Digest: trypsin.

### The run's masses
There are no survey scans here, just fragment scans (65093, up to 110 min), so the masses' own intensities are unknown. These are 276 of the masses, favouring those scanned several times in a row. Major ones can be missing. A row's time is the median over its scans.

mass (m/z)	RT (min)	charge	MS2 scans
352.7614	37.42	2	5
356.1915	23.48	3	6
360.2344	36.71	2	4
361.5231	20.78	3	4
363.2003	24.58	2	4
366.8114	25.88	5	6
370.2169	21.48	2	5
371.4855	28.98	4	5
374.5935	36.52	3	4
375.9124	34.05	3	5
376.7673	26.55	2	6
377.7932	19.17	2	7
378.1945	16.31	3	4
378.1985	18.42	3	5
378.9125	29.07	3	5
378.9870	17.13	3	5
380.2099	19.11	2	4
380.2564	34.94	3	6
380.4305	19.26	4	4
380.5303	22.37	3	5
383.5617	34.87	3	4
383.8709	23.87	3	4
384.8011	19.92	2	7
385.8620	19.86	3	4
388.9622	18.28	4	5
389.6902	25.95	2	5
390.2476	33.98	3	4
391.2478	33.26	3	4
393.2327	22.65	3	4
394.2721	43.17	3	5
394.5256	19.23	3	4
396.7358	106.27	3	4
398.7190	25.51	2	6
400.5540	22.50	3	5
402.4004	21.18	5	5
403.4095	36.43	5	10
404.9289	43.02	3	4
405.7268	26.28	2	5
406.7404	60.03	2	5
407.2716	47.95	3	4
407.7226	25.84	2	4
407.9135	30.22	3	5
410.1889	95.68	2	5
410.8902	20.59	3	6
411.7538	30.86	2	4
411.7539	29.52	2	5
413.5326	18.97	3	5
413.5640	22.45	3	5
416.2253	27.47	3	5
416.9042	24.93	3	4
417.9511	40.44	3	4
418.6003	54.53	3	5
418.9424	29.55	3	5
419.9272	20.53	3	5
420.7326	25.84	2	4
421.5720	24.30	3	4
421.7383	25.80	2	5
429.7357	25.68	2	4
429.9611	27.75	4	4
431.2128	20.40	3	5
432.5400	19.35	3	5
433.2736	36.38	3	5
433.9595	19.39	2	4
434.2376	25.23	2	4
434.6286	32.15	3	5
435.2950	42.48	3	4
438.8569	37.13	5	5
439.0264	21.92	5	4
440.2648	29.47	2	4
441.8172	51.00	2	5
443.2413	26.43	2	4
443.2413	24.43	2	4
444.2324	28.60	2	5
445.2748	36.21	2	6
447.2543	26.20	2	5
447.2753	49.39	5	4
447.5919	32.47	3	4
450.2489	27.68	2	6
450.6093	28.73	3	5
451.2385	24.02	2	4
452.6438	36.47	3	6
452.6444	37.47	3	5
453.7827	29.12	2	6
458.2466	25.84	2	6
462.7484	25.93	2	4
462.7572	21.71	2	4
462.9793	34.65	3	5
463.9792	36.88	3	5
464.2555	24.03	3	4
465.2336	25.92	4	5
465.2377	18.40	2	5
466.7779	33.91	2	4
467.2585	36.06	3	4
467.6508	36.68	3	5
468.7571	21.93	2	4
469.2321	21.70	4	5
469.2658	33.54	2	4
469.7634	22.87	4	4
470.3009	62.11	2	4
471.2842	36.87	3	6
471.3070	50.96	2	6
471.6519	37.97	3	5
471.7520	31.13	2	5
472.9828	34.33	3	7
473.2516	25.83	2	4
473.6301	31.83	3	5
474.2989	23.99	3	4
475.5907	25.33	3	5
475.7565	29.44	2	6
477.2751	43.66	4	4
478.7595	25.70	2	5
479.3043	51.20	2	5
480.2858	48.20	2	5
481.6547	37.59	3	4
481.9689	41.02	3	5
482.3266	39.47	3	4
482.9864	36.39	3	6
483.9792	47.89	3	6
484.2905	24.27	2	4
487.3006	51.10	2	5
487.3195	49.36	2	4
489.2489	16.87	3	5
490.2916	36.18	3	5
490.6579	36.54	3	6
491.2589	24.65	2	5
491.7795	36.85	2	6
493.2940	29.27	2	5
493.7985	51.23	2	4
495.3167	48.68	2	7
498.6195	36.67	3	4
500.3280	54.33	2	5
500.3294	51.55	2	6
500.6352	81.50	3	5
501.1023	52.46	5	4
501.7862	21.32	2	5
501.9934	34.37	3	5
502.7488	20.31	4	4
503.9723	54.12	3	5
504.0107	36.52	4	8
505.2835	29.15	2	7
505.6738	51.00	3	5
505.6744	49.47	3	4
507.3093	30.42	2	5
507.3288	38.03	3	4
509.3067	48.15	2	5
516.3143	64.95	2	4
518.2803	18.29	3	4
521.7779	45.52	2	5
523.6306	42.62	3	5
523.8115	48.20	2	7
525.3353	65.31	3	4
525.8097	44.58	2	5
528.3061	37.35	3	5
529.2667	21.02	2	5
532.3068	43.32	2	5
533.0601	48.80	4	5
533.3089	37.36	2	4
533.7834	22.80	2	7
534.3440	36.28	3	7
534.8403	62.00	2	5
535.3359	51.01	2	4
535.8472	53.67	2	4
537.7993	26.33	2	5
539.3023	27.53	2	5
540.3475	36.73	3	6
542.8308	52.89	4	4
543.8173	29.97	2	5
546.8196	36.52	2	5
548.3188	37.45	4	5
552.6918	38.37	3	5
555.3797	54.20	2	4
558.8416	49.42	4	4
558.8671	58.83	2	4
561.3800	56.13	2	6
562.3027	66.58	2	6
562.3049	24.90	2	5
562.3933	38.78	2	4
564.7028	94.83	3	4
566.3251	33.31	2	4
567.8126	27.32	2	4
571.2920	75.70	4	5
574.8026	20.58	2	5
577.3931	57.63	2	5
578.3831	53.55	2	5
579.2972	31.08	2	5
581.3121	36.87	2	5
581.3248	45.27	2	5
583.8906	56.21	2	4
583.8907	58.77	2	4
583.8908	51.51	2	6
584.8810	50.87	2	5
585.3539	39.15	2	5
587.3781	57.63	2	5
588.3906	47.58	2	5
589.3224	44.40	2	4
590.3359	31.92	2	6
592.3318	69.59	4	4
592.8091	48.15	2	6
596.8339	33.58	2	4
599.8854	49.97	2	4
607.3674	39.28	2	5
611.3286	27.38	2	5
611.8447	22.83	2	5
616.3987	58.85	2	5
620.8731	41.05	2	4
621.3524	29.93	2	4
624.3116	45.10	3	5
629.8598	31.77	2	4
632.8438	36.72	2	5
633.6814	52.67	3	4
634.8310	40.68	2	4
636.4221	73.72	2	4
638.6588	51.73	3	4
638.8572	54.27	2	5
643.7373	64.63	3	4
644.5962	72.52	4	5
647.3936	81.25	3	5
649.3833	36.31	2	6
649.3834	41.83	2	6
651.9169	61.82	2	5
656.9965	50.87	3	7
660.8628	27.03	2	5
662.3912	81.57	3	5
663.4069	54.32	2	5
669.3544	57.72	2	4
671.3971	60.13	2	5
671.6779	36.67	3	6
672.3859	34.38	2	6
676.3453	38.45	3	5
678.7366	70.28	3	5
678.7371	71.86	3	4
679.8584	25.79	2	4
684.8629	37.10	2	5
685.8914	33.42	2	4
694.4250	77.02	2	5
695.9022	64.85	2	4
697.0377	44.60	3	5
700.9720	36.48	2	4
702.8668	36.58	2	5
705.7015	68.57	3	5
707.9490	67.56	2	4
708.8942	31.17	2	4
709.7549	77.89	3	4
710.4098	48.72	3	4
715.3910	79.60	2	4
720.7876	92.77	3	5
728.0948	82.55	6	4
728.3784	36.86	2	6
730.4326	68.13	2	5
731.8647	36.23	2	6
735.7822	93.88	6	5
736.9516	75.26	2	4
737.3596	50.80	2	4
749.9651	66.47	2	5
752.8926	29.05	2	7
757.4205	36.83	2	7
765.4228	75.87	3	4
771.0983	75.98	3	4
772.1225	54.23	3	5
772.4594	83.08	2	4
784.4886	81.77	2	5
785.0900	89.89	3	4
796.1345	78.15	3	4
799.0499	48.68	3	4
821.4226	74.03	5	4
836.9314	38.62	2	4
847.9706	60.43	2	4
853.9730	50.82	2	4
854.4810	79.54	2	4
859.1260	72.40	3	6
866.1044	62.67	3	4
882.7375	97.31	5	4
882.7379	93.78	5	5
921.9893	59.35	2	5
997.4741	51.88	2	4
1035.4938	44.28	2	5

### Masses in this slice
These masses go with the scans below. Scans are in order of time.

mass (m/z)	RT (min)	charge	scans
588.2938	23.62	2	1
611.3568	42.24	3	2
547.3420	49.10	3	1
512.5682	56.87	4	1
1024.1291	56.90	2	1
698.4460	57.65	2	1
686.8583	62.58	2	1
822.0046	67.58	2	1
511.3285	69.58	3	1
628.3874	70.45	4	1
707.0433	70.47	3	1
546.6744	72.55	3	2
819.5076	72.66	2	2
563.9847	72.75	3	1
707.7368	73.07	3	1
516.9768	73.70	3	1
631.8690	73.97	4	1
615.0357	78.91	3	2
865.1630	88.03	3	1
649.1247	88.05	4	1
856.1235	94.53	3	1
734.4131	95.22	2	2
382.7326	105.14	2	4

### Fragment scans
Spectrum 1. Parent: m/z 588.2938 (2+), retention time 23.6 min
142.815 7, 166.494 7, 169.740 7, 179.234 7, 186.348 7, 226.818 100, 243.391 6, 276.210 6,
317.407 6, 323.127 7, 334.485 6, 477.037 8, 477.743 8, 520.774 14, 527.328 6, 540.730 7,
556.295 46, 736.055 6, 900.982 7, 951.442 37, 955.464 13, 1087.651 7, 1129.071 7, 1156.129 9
Peak labels: no ion series assigned
Interpretation: unidentified

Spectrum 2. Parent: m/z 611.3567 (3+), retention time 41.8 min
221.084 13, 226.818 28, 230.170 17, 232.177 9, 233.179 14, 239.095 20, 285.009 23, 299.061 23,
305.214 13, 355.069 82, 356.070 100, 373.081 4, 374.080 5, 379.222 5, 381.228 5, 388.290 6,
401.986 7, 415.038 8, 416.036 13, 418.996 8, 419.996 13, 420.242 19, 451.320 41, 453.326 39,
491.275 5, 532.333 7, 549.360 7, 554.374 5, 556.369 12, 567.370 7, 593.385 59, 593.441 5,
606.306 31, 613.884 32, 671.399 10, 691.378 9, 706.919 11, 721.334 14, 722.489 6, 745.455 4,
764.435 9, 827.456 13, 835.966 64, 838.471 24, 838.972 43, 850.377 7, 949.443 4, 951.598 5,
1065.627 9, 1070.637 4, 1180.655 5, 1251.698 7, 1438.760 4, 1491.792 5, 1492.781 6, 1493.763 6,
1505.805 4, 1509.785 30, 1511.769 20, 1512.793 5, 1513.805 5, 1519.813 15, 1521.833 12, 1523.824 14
Peak labels: y1 451.320; y5²⁺ 613.884; b3 606.306; b1 420.242; b4 721.334; whole tag 305.214; y4²⁺ 556.369; y7²⁺ 706.919; y6²⁺ 671.399; b7²⁺ 691.378; b5 850.377; b2 491.275; b6 949.443
Interpretation: [TMTpro]-DAN[Deamidated]DEVK[TMTpro]K[TMTpro], probability 99%

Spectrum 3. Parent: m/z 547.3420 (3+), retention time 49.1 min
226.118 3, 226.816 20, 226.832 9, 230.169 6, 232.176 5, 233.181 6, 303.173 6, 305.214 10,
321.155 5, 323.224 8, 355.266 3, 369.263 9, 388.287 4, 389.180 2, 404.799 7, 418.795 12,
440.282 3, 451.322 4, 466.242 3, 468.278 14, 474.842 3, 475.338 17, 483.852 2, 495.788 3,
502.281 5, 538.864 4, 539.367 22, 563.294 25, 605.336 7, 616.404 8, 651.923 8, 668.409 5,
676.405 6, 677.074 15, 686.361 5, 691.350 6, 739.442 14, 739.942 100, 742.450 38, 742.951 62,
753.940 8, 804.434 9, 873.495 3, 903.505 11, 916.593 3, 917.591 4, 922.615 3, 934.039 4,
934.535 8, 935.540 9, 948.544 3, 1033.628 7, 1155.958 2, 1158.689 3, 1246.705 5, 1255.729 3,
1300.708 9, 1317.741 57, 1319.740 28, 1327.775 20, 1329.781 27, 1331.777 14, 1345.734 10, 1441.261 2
Peak labels: y5 563.294; b4²⁺ 539.367; b3²⁺ 475.338; b2²⁺ 418.795; y8 903.505; whole tag 305.214; b1²⁺ 369.263; y7 804.434; b7²⁺ 651.923; b6²⁺ 616.404; y6 691.350; y2-NH3 321.155; y4 466.242
Interpretation: [TMTpro]-K[TMTpro]VLQPGAYR, probability 99%

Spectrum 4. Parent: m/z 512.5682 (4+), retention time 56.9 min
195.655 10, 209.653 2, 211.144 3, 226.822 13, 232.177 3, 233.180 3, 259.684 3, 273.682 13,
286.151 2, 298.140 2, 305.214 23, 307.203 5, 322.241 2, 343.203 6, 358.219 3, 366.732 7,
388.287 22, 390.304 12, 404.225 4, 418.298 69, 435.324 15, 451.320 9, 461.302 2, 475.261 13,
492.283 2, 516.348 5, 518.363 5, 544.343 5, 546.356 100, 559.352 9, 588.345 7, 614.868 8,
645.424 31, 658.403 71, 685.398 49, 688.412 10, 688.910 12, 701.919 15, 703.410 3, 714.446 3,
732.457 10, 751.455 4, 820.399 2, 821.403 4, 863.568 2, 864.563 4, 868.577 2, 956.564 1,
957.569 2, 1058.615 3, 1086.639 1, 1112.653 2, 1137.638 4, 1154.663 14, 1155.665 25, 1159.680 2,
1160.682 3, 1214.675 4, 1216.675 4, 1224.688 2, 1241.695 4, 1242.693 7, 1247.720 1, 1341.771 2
Peak labels: b2 546.356; y9²⁺ 658.403; b1 418.298; y6 685.398; b3 645.424; whole tag 305.214; y10²⁺ 701.919; y4 475.261; a1 390.304; b4 732.457; y7²⁺ 559.352; y5 588.345; y6²⁺ 343.203; a2 518.363; y3 404.225; y11²⁺ 751.455; PL internal 211.144; b4-H2O 714.446; y2-NH3 286.151
Interpretation: [TMTpro]-IQVSPTK[TMTpro]PLATQR, probability 99%

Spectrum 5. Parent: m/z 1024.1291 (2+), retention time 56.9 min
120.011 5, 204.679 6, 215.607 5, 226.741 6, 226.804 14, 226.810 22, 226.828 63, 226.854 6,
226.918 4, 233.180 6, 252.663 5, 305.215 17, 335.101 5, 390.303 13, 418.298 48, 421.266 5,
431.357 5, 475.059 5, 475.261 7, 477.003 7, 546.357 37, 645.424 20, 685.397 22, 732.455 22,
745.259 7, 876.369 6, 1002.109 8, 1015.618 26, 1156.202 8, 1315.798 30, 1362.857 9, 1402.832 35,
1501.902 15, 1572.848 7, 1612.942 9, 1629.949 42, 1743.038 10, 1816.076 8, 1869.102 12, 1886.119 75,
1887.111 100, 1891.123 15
The same neutral mass as scan 4, at another charge and at about the same time. Shared peaks include scan 4's b1, b2, b3, b4, y4 and y6.
Peak labels: b1 418.298; y12 1629.949; b2 546.357; y10 1402.832; y9 1315.798; p-NH3²⁺ 1015.618; b4 732.455; y6 685.397; b3 645.424; whole tag 305.215; y11 1501.902; a1 390.303; y12-NH3 1612.942; b7 1362.857; y4 475.261
Interpretation: [TMTpro]-IQVSPTK[TMTpro]PLATQR, probability 99%

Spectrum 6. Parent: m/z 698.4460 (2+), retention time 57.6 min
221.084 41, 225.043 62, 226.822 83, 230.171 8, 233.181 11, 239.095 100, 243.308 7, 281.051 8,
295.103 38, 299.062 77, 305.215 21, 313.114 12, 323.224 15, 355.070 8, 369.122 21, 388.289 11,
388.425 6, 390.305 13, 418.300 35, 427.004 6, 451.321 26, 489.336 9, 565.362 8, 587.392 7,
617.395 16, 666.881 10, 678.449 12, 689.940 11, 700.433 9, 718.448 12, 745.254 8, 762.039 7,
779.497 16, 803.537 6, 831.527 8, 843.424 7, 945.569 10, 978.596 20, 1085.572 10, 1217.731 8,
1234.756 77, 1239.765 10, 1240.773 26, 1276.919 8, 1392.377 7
Peak labels: b1 418.300; y1 451.321; whole tag 305.215; y6 978.596; b3 617.395; y4 779.497; a1 390.305; b4 718.448; y3 678.449; p-NH3²⁺ 689.940; b6 945.569; b4-H2O 700.433; b2 489.336; y2 565.362; b5 831.527; a5 803.537
Interpretation: [TMTpro]-LAQTLNK[TMTpro], probability 95%

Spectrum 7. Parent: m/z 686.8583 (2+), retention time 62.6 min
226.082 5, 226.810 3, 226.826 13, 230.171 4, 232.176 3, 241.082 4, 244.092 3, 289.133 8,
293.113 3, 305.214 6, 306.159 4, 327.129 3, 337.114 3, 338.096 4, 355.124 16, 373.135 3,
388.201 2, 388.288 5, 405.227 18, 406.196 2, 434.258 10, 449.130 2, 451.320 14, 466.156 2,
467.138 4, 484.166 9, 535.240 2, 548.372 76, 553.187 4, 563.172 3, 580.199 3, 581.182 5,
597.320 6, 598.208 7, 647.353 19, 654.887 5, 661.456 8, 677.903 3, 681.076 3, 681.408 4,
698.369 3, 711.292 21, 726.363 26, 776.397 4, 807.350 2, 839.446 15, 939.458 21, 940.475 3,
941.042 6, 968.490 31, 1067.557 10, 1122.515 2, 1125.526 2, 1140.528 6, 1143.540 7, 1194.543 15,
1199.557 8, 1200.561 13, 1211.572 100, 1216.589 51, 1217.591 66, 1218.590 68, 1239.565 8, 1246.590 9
Peak labels: b5 968.490; b3 726.363; y7 939.458; y5 647.353; y3 405.227; b4 839.446; b6 1067.557; b1 434.258; y2-NH3 289.133; whole tag 305.214; b2 597.320; y2 306.159; y6 776.397; a3 698.369; YELE internal 535.240; YEL internal 406.196; y3-NH3 388.201
Interpretation: [TMTpro]-EYELEVMR, probability 99%

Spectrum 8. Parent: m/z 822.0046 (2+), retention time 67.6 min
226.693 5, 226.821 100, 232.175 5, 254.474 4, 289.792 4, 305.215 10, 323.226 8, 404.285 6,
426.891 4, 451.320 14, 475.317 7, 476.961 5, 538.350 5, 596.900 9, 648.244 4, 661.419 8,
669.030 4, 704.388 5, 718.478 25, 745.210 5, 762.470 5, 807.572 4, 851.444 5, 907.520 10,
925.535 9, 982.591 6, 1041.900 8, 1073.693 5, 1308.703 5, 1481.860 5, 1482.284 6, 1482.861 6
Peak labels: y4 718.478; y1 451.320; b6-H2O 907.520; whole tag 305.215; b6 925.535; b4 661.419; b2 475.317; b1 404.285; y6 982.591; b5 762.470
Interpretation: [TMTpro]-VASVTYPGLK[TMTpro], probability 99%

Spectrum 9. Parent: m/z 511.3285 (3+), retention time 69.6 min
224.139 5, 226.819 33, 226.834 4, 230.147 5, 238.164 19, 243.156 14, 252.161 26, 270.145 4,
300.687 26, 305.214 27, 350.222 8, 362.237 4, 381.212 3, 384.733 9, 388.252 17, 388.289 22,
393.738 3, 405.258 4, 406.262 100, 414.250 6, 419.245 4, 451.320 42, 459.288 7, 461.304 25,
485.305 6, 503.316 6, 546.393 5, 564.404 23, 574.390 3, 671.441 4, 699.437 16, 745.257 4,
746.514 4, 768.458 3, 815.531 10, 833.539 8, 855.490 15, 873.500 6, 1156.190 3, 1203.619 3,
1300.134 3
Peak labels: b1 406.262; y1 451.320; whole tag 305.214; y2 564.404; b4 699.437; b6 855.490; y5-H2O 815.531; y5 833.539; b2-H2O 485.305; b2 503.316; y2-H2O 546.393; y4 746.514; SS[Dehydrated]L internal 270.145; a4 671.441; b5-H2O 768.458; PPVS internal 381.212
Interpretation: [TMTpro]-TPPVSS[Dehydrated]LIK[TMTpro], probability 55% or [TMTpro]-TPPVS[Dehydrated]SLIK[TMTpro], probability 10%
Positional isomers that this scan does not fully resolve.

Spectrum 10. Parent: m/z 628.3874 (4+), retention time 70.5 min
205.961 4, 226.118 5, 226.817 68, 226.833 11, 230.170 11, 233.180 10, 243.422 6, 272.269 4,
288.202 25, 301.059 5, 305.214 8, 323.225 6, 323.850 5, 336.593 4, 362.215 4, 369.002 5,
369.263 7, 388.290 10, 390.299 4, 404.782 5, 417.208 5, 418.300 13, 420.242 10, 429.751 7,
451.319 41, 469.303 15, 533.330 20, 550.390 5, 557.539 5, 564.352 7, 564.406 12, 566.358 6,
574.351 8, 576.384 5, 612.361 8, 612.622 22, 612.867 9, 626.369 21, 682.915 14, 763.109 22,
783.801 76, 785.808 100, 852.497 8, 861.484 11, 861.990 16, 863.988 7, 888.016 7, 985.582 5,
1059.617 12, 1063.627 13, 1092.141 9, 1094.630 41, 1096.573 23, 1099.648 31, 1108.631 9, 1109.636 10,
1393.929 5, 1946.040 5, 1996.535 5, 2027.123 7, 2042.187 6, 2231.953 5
Peak labels: y1 451.319; b5²⁺ 626.369; b4²⁺ 533.330; b3²⁺ 469.303; b6²⁺ 682.915; y2 564.406; b9³⁺ 574.351; whole tag 305.214; b1²⁺ 369.263; b2²⁺ 404.782
Interpretation: [TMTpro]-K[TMTpro]AEQWLLSRPEIK[TMTpro], probability 98%

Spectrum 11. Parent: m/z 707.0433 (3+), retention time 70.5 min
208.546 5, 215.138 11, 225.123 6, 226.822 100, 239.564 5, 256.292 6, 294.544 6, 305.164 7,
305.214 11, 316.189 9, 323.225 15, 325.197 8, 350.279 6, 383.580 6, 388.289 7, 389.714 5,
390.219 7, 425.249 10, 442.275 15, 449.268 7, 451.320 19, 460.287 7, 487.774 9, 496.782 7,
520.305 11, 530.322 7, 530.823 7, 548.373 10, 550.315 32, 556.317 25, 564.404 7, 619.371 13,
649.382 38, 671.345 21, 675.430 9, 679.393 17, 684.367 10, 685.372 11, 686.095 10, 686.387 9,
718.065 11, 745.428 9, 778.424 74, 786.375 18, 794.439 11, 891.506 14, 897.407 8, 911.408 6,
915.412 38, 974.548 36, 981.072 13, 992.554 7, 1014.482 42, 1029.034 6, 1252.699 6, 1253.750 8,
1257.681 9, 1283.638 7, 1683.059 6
Peak labels: b5 778.424; y9 1014.482; b4 649.382; y8 915.412; b7-H2O 974.548; b3 550.315; y5 556.317; y6 671.345; y7 786.375; y4 442.275; b6 891.506; LT internal 215.138; whole tag 305.214; y4-NH3 425.249; y8-H2O 897.407; b7 992.554; b2 449.268
Interpretation: [TMTpro]-GSTVELTIVEDDNPAVR, probability 99%

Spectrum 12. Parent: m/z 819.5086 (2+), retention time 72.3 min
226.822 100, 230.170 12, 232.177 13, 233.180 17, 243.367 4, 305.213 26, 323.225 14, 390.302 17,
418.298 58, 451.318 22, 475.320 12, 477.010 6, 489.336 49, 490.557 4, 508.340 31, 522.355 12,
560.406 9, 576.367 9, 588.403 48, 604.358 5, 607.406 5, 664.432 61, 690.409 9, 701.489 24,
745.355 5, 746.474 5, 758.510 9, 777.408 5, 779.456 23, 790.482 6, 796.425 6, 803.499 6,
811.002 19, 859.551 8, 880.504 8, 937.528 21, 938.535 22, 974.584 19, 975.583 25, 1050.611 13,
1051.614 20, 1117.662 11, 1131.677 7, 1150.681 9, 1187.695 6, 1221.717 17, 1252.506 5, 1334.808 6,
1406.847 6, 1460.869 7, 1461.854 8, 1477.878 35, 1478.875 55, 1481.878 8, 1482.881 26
Peak labels: y4 664.432; b1 418.298; b2 489.336; b3 588.403; y2 508.340; whole tag 305.213; b4 701.489; y5 779.456; y1 451.318; y7 iso1 938.535; y7 937.528; b7 974.584; a1 390.302; y8 1050.611; b5 758.510; a3 560.406; b6 859.551; y6 880.504; y9-H2O 1131.677; b10 1187.695; y3 607.406
Interpretation: [TMTpro]-LAVLGTN[Deamidated]GVGK[TMTpro], probability 99%

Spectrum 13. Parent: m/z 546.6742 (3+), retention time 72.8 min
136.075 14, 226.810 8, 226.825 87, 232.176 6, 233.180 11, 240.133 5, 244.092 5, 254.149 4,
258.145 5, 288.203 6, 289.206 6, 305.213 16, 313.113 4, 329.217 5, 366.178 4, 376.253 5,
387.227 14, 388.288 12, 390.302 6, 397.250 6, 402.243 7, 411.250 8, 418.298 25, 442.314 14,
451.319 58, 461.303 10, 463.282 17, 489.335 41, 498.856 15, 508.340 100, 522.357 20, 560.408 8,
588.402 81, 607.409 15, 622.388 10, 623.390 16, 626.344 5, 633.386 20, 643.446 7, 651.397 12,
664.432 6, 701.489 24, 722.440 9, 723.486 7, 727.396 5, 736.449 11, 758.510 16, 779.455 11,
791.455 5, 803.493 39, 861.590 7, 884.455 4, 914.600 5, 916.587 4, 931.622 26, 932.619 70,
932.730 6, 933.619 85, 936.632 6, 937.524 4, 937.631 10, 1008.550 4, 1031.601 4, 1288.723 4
The same neutral mass as scan 12, in a different charge state and at about the same time. The peaks in common include scan 12's b4, b5, y1, y2, y3, y4, y5 and y7.
Peak labels: y2 508.340; b3 588.402; y1 451.319; b2 489.335; b1 418.298; b4 701.489; b5 758.510; whole tag 305.213; y3 607.409; y5 779.455; a3 560.408; a1 390.302; y4 664.432; b8 1031.601; y7 937.524
Interpretation: [TMTpro]-LAVLGTN[Deamidated]GVGK[TMTpro], probability 99%

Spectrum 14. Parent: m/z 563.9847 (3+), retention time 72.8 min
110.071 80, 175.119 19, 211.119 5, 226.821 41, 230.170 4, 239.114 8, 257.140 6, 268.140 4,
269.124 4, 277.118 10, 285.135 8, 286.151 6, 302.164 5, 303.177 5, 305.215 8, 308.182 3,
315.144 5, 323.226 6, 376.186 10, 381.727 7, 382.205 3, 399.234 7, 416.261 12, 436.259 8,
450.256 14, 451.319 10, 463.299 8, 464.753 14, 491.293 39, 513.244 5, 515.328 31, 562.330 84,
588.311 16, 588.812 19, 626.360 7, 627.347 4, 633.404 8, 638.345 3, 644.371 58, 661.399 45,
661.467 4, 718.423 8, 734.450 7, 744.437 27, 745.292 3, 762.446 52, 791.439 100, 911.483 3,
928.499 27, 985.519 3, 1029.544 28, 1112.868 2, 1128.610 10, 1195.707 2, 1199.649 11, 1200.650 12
Peak labels: y6 791.439; b2 562.330; imm(H) 110.071; y5 644.371; b4 762.446; b3 661.399; b1 491.293; y4 515.328; y8 1029.544; y7 928.499; b4-H2O 744.437; y1 175.119; b7²⁺ iso1 588.812; b7²⁺ 588.311; y7²⁺ 464.753; b5²⁺ 450.256; y3 416.261; y10 iso1 1200.650; y10 1199.649; y9 1128.610; FEV internal 376.186; FE internal 277.118; TH internal 239.114; a1 463.299; whole tag 305.215; a3 633.404; HF internal 285.135; y5-H2O 626.360; y3-NH3 399.234; a4 734.450; HF-CO internal 257.140; y2-NH3 286.151; y2 303.177; HFEV internal 513.244; TH-CO internal 211.119; y5-NH3 627.347
Interpretation: [TMTpro]-WAVTHFEVLQR, probability 99%

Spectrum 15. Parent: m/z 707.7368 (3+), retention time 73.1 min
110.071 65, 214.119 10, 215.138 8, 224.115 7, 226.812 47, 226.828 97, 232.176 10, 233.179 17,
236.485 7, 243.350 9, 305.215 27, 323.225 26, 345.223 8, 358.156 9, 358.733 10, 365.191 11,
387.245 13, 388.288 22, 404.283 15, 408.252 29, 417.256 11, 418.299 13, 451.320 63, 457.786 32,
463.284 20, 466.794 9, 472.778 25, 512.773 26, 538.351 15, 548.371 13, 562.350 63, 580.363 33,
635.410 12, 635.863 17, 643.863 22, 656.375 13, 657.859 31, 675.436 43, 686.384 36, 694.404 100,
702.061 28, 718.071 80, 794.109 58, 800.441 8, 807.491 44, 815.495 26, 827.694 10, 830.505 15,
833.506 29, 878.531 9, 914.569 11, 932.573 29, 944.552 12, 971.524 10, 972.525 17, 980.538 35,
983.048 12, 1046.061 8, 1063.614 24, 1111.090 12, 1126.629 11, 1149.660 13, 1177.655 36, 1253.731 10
Peak labels: y3 694.404; imm(H) 110.071; b3 562.350; y1 451.320; y4 807.491; b4 675.436; b9 1177.655; y2 580.363; b10²⁺ 657.859; b7 932.573; b6 833.506; p-NH3³⁺ 702.061; whole tag 305.215; b6-H2O 815.495; y5²⁺ 472.778; b8 1063.614; b2 463.284; a9 1149.660; y5 944.552; b7-H2O 914.569; NHI internal 365.191
Interpretation: [TMTpro]-SAVIGTVMNHINEK[TMTpro], probability 99%

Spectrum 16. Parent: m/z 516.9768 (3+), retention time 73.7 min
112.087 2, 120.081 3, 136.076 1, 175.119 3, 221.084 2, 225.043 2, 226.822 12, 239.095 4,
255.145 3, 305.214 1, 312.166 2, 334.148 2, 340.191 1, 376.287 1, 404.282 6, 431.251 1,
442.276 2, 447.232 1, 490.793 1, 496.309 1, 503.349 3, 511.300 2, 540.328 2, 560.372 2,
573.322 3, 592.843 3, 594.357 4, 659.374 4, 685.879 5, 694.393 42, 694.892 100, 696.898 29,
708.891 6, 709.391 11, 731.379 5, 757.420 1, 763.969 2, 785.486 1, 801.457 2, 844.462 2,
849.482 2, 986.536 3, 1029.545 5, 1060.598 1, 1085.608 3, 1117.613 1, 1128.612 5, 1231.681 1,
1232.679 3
Peak labels: no ion series assigned
Interpretation: no reliable match

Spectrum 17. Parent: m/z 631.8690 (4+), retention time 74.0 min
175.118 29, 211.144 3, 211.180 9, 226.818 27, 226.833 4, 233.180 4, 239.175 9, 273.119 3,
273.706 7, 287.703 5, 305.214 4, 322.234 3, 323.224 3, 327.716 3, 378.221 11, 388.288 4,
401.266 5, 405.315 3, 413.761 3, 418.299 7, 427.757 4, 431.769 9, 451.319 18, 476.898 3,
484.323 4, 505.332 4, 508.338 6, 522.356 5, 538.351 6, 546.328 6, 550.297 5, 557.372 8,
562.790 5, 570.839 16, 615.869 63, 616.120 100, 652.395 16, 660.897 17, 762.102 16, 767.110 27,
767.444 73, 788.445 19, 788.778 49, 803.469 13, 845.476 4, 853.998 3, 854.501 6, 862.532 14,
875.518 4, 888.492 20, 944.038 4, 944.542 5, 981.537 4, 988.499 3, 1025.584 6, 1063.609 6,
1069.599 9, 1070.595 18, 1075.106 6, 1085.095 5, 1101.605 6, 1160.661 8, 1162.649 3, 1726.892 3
Peak labels: p-CH4SO⁴⁺ iso1 616.120; p-CH4SO⁴⁺ 615.869; y1 175.118; y8 888.492; y9²⁺ 660.897; y12²⁺ 803.469; b2-NH3 557.372; b1 418.299; b9³⁺ 546.328; y13²⁺ iso1 854.501; y4 550.297; b2²⁺ 287.703; y13-NH3²⁺ 845.476; whole tag 305.214; y2-NH3 273.119; y13²⁺ 853.998; b3-NH3²⁺ 327.716
Interpretation: [TMTpro]-LRPM[Oxidation]TGLDK[TMTpro]PVAAFLDR, probability 99%

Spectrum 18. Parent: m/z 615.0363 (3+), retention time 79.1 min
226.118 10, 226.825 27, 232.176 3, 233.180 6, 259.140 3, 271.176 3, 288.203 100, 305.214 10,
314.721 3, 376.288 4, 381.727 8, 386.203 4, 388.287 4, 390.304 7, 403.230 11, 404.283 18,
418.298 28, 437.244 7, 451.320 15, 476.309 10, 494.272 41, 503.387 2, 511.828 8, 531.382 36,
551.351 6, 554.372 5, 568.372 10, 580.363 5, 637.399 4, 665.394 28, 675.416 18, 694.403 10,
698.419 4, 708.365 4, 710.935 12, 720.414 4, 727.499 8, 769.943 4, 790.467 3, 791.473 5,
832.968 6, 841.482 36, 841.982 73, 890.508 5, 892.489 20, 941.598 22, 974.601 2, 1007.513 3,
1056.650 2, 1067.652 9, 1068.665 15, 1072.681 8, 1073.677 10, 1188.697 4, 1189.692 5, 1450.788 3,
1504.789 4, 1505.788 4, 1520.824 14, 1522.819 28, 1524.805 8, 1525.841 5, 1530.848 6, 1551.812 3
Peak labels: y4 494.272; y8 892.489; b7²⁺ 675.416; b1 404.283; b8²⁺ 710.935; b3²⁺ 476.309; b5²⁺ 568.372; whole tag 305.214; b4²⁺ 511.828; y10²⁺ 720.414; y6 708.365; a1 376.288; y9 1007.513; y2-NH3 259.140
Interpretation: [TMTpro]-VK[TMTpro]DAIVDAFTR, probability 99%

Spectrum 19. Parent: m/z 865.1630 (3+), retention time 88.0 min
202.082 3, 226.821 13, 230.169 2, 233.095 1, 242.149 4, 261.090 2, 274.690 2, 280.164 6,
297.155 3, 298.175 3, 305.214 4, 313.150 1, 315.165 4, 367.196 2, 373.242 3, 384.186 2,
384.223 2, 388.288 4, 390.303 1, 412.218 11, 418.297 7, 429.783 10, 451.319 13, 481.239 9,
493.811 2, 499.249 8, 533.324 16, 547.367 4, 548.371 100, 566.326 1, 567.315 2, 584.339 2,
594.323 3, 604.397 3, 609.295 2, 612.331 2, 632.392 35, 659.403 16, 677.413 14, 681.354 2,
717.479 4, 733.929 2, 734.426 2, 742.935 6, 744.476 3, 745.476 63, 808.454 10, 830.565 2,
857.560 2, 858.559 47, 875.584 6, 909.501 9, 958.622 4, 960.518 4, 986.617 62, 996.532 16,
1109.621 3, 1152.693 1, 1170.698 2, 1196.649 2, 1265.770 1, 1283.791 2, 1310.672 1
Peak labels: y2 548.371; b4 745.476; b6 986.617; b5 858.559; b3 632.392; b2 533.324; y6 996.532; y3-H2O 659.403; y3 677.413; y1 451.319; PSLN internal 412.218; y4 808.454; y5 909.501; PSLNS internal 499.249; b1 418.297; PSL-H2O internal 280.164; a6 958.622; SLN internal 315.165; IQ internal 242.149; whole tag 305.214; a4 717.479; SLN-H2O internal 297.155; y7 1109.621; NS internal 202.082; a3 604.397; PSL internal 298.175; PSLNSL internal 612.331; b8 1170.698; y2²⁺ 274.690; b9 1283.791; ME internal 261.090; a5 830.565; y8 1196.649; TM internal 233.095; a1 390.303; b8-H2O 1152.693; QPS internal 313.150; b9-H2O 1265.770
Interpretation: [TMTpro]-IDVIIQPSLNSLSTMEPK[TMTpro], probability 99%

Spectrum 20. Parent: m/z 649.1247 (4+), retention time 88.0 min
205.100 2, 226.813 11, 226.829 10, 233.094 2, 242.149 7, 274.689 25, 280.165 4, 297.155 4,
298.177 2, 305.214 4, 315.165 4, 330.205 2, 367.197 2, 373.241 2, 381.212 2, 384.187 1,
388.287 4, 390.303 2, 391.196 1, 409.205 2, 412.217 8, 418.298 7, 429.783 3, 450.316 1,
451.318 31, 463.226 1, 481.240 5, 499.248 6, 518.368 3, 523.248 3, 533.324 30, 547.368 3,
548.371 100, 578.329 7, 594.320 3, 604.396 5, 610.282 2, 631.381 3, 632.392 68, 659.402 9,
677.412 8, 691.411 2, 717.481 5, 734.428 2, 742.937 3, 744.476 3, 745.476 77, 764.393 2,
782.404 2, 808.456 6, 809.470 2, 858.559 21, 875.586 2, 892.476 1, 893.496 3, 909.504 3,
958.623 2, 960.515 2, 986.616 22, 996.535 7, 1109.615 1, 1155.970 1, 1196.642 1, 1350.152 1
The same neutral mass as scan 19, at another charge and at about the same time. Shared peaks include that scan's y2, y2²⁺, y3, y4, y5, y6, y7 and y8.
Peak labels: y2 548.371; b4 745.476; b3 632.392; y1 451.318; b2 533.324; y2²⁺ 274.689; b6 986.616; b5 858.559; y3-H2O 659.402; PSLN internal 412.217; y3 677.412; IQ internal 242.149; y6 996.535; b1 418.298; PSLNS internal 499.248; y4 808.456; a4 717.481; a3 604.396; whole tag 305.214; SLN internal 315.165; PSL-H2O internal 280.165; SLN-H2O internal 297.155; y5 909.504; y3-H2O²⁺ 330.205; TM-CO internal 205.100; TM internal 233.094; PSL internal 298.177; a1 390.303; a6 958.623; y7 1109.615; y5-NH3 892.476; y8 1196.642
Interpretation: [TMTpro]-IDVIIQPSLNSLSTMEPK[TMTpro], probability 99%

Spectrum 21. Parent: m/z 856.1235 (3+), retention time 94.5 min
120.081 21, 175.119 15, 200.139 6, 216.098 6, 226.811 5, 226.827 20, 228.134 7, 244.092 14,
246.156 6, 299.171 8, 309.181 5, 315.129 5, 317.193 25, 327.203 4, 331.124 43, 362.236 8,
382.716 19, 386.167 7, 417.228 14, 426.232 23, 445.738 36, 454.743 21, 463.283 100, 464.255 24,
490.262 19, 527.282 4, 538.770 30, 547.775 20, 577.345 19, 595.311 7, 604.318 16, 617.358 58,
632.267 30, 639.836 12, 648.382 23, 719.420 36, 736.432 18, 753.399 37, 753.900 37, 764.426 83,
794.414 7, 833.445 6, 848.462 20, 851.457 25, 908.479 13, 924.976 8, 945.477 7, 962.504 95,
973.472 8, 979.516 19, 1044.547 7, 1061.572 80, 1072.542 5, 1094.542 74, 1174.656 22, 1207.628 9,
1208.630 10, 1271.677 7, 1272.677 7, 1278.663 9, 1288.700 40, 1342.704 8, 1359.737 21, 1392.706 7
Peak labels: b2 463.283; y9 962.504; b5 764.426; y10 1061.572; b9 1094.542; b4 617.358; SGAD internal 331.124; y12 1288.700; y7 719.420; b6 851.457; y3 317.193; y6 648.382; y11 1174.656; y13 1359.737; imm(F) 120.081; y8 848.462; y5 577.345; b8 979.516; a5 736.432; y1 175.119; NE internal 244.092; b7 908.479; b10 iso1 1208.630; b10 1207.628; b11 1278.663; LAN internal 299.171; b1 362.236; y13-NH3 1342.704; b12 1392.706; y12-NH3 iso1 1272.677; NL internal 228.134; y12-NH3 1271.677; y9-NH3 945.477; y10-NH3 1044.547; NEAA internal 386.167; b6-H2O 833.445; y2 246.156; SGA internal 216.098; NL-CO internal 200.139; NEA internal 315.129; NLV internal 327.203
Interpretation: [TMTpro]-GTPGFSGADLANLVNEAALFAAR, probability 99%

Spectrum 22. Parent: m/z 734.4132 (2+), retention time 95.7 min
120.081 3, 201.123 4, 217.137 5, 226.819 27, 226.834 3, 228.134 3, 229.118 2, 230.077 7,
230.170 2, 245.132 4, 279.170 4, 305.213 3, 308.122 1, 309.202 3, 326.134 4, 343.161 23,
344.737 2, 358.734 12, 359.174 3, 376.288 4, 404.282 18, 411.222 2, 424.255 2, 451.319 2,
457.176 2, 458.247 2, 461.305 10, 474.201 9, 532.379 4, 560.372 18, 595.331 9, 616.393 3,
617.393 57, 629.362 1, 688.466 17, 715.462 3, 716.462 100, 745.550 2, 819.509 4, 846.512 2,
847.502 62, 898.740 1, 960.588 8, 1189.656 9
Peak labels: b5 716.462; b6 847.502; b4 617.393; LND internal 343.161; b1 404.282; b3 560.372; a5 688.466; b2 461.305; MLND internal 474.201; b9 1189.656; b7 960.588; ND internal 230.077; ML-CO internal 217.137; a6 819.509; y2 279.170; ML internal 245.132; a3 532.379; a1 376.288; DL-CO internal 201.123; imm(F) 120.081; LN internal 228.134; whole tag 305.213; MLN internal 359.174; DL internal 229.118
Interpretation: [TMTpro]-VGVGVMLNDLF, probability 65% or [TMTpro]-VGVGVMLNDIF, probability 35%
Mass alone cannot separate the I and L versions.

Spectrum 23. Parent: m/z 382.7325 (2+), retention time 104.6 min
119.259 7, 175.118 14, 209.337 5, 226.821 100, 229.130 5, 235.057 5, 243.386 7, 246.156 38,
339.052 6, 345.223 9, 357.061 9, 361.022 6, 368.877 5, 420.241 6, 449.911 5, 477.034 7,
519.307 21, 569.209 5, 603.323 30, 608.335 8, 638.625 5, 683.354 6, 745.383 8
Peak labels: no ion series assigned
Interpretation: no confident match

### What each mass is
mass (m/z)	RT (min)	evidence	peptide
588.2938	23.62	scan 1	unknown
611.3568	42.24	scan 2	[TMTpro]-DAN[Deamidated]DEVK[TMTpro]K[TMTpro]
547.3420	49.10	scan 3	[TMTpro]-K[TMTpro]VLQPGAYR
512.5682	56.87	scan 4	[TMTpro]-IQVSPTK[TMTpro]PLATQR
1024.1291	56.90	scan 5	[TMTpro]-IQVSPTK[TMTpro]PLATQR
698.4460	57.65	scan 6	[TMTpro]-LAQTLNK[TMTpro]
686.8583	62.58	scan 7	[TMTpro]-EYELEVMR
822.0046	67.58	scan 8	[TMTpro]-VASVTYPGLK[TMTpro]
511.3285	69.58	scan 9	[TMTpro]-TPPVSS[Dehydrated]LIK[TMTpro] (uncertain)
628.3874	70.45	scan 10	[TMTpro]-K[TMTpro]AEQWLLSRPEIK[TMTpro]
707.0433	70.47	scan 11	[TMTpro]-GSTVELTIVEDDNPAVR
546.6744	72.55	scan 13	[TMTpro]-LAVLGTN[Deamidated]GVGK[TMTpro]
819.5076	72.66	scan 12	[TMTpro]-LAVLGTN[Deamidated]GVGK[TMTpro]
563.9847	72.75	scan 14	[TMTpro]-WAVTHFEVLQR
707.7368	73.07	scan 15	[TMTpro]-SAVIGTVMNHINEK[TMTpro]
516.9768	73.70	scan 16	unknown
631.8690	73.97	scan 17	[TMTpro]-LRPM[Oxidation]TGLDK[TMTpro]PVAAFLDR
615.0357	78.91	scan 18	[TMTpro]-VK[TMTpro]DAIVDAFTR
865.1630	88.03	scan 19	[TMTpro]-IDVIIQPSLNSLSTMEPK[TMTpro]
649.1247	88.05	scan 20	[TMTpro]-IDVIIQPSLNSLSTMEPK[TMTpro]
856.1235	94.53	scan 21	[TMTpro]-GTPGFSGADLANLVNEAALFAAR
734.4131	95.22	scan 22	[TMTpro]-VGVGVMLNDLF (I or L uncertain)
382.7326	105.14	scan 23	unknown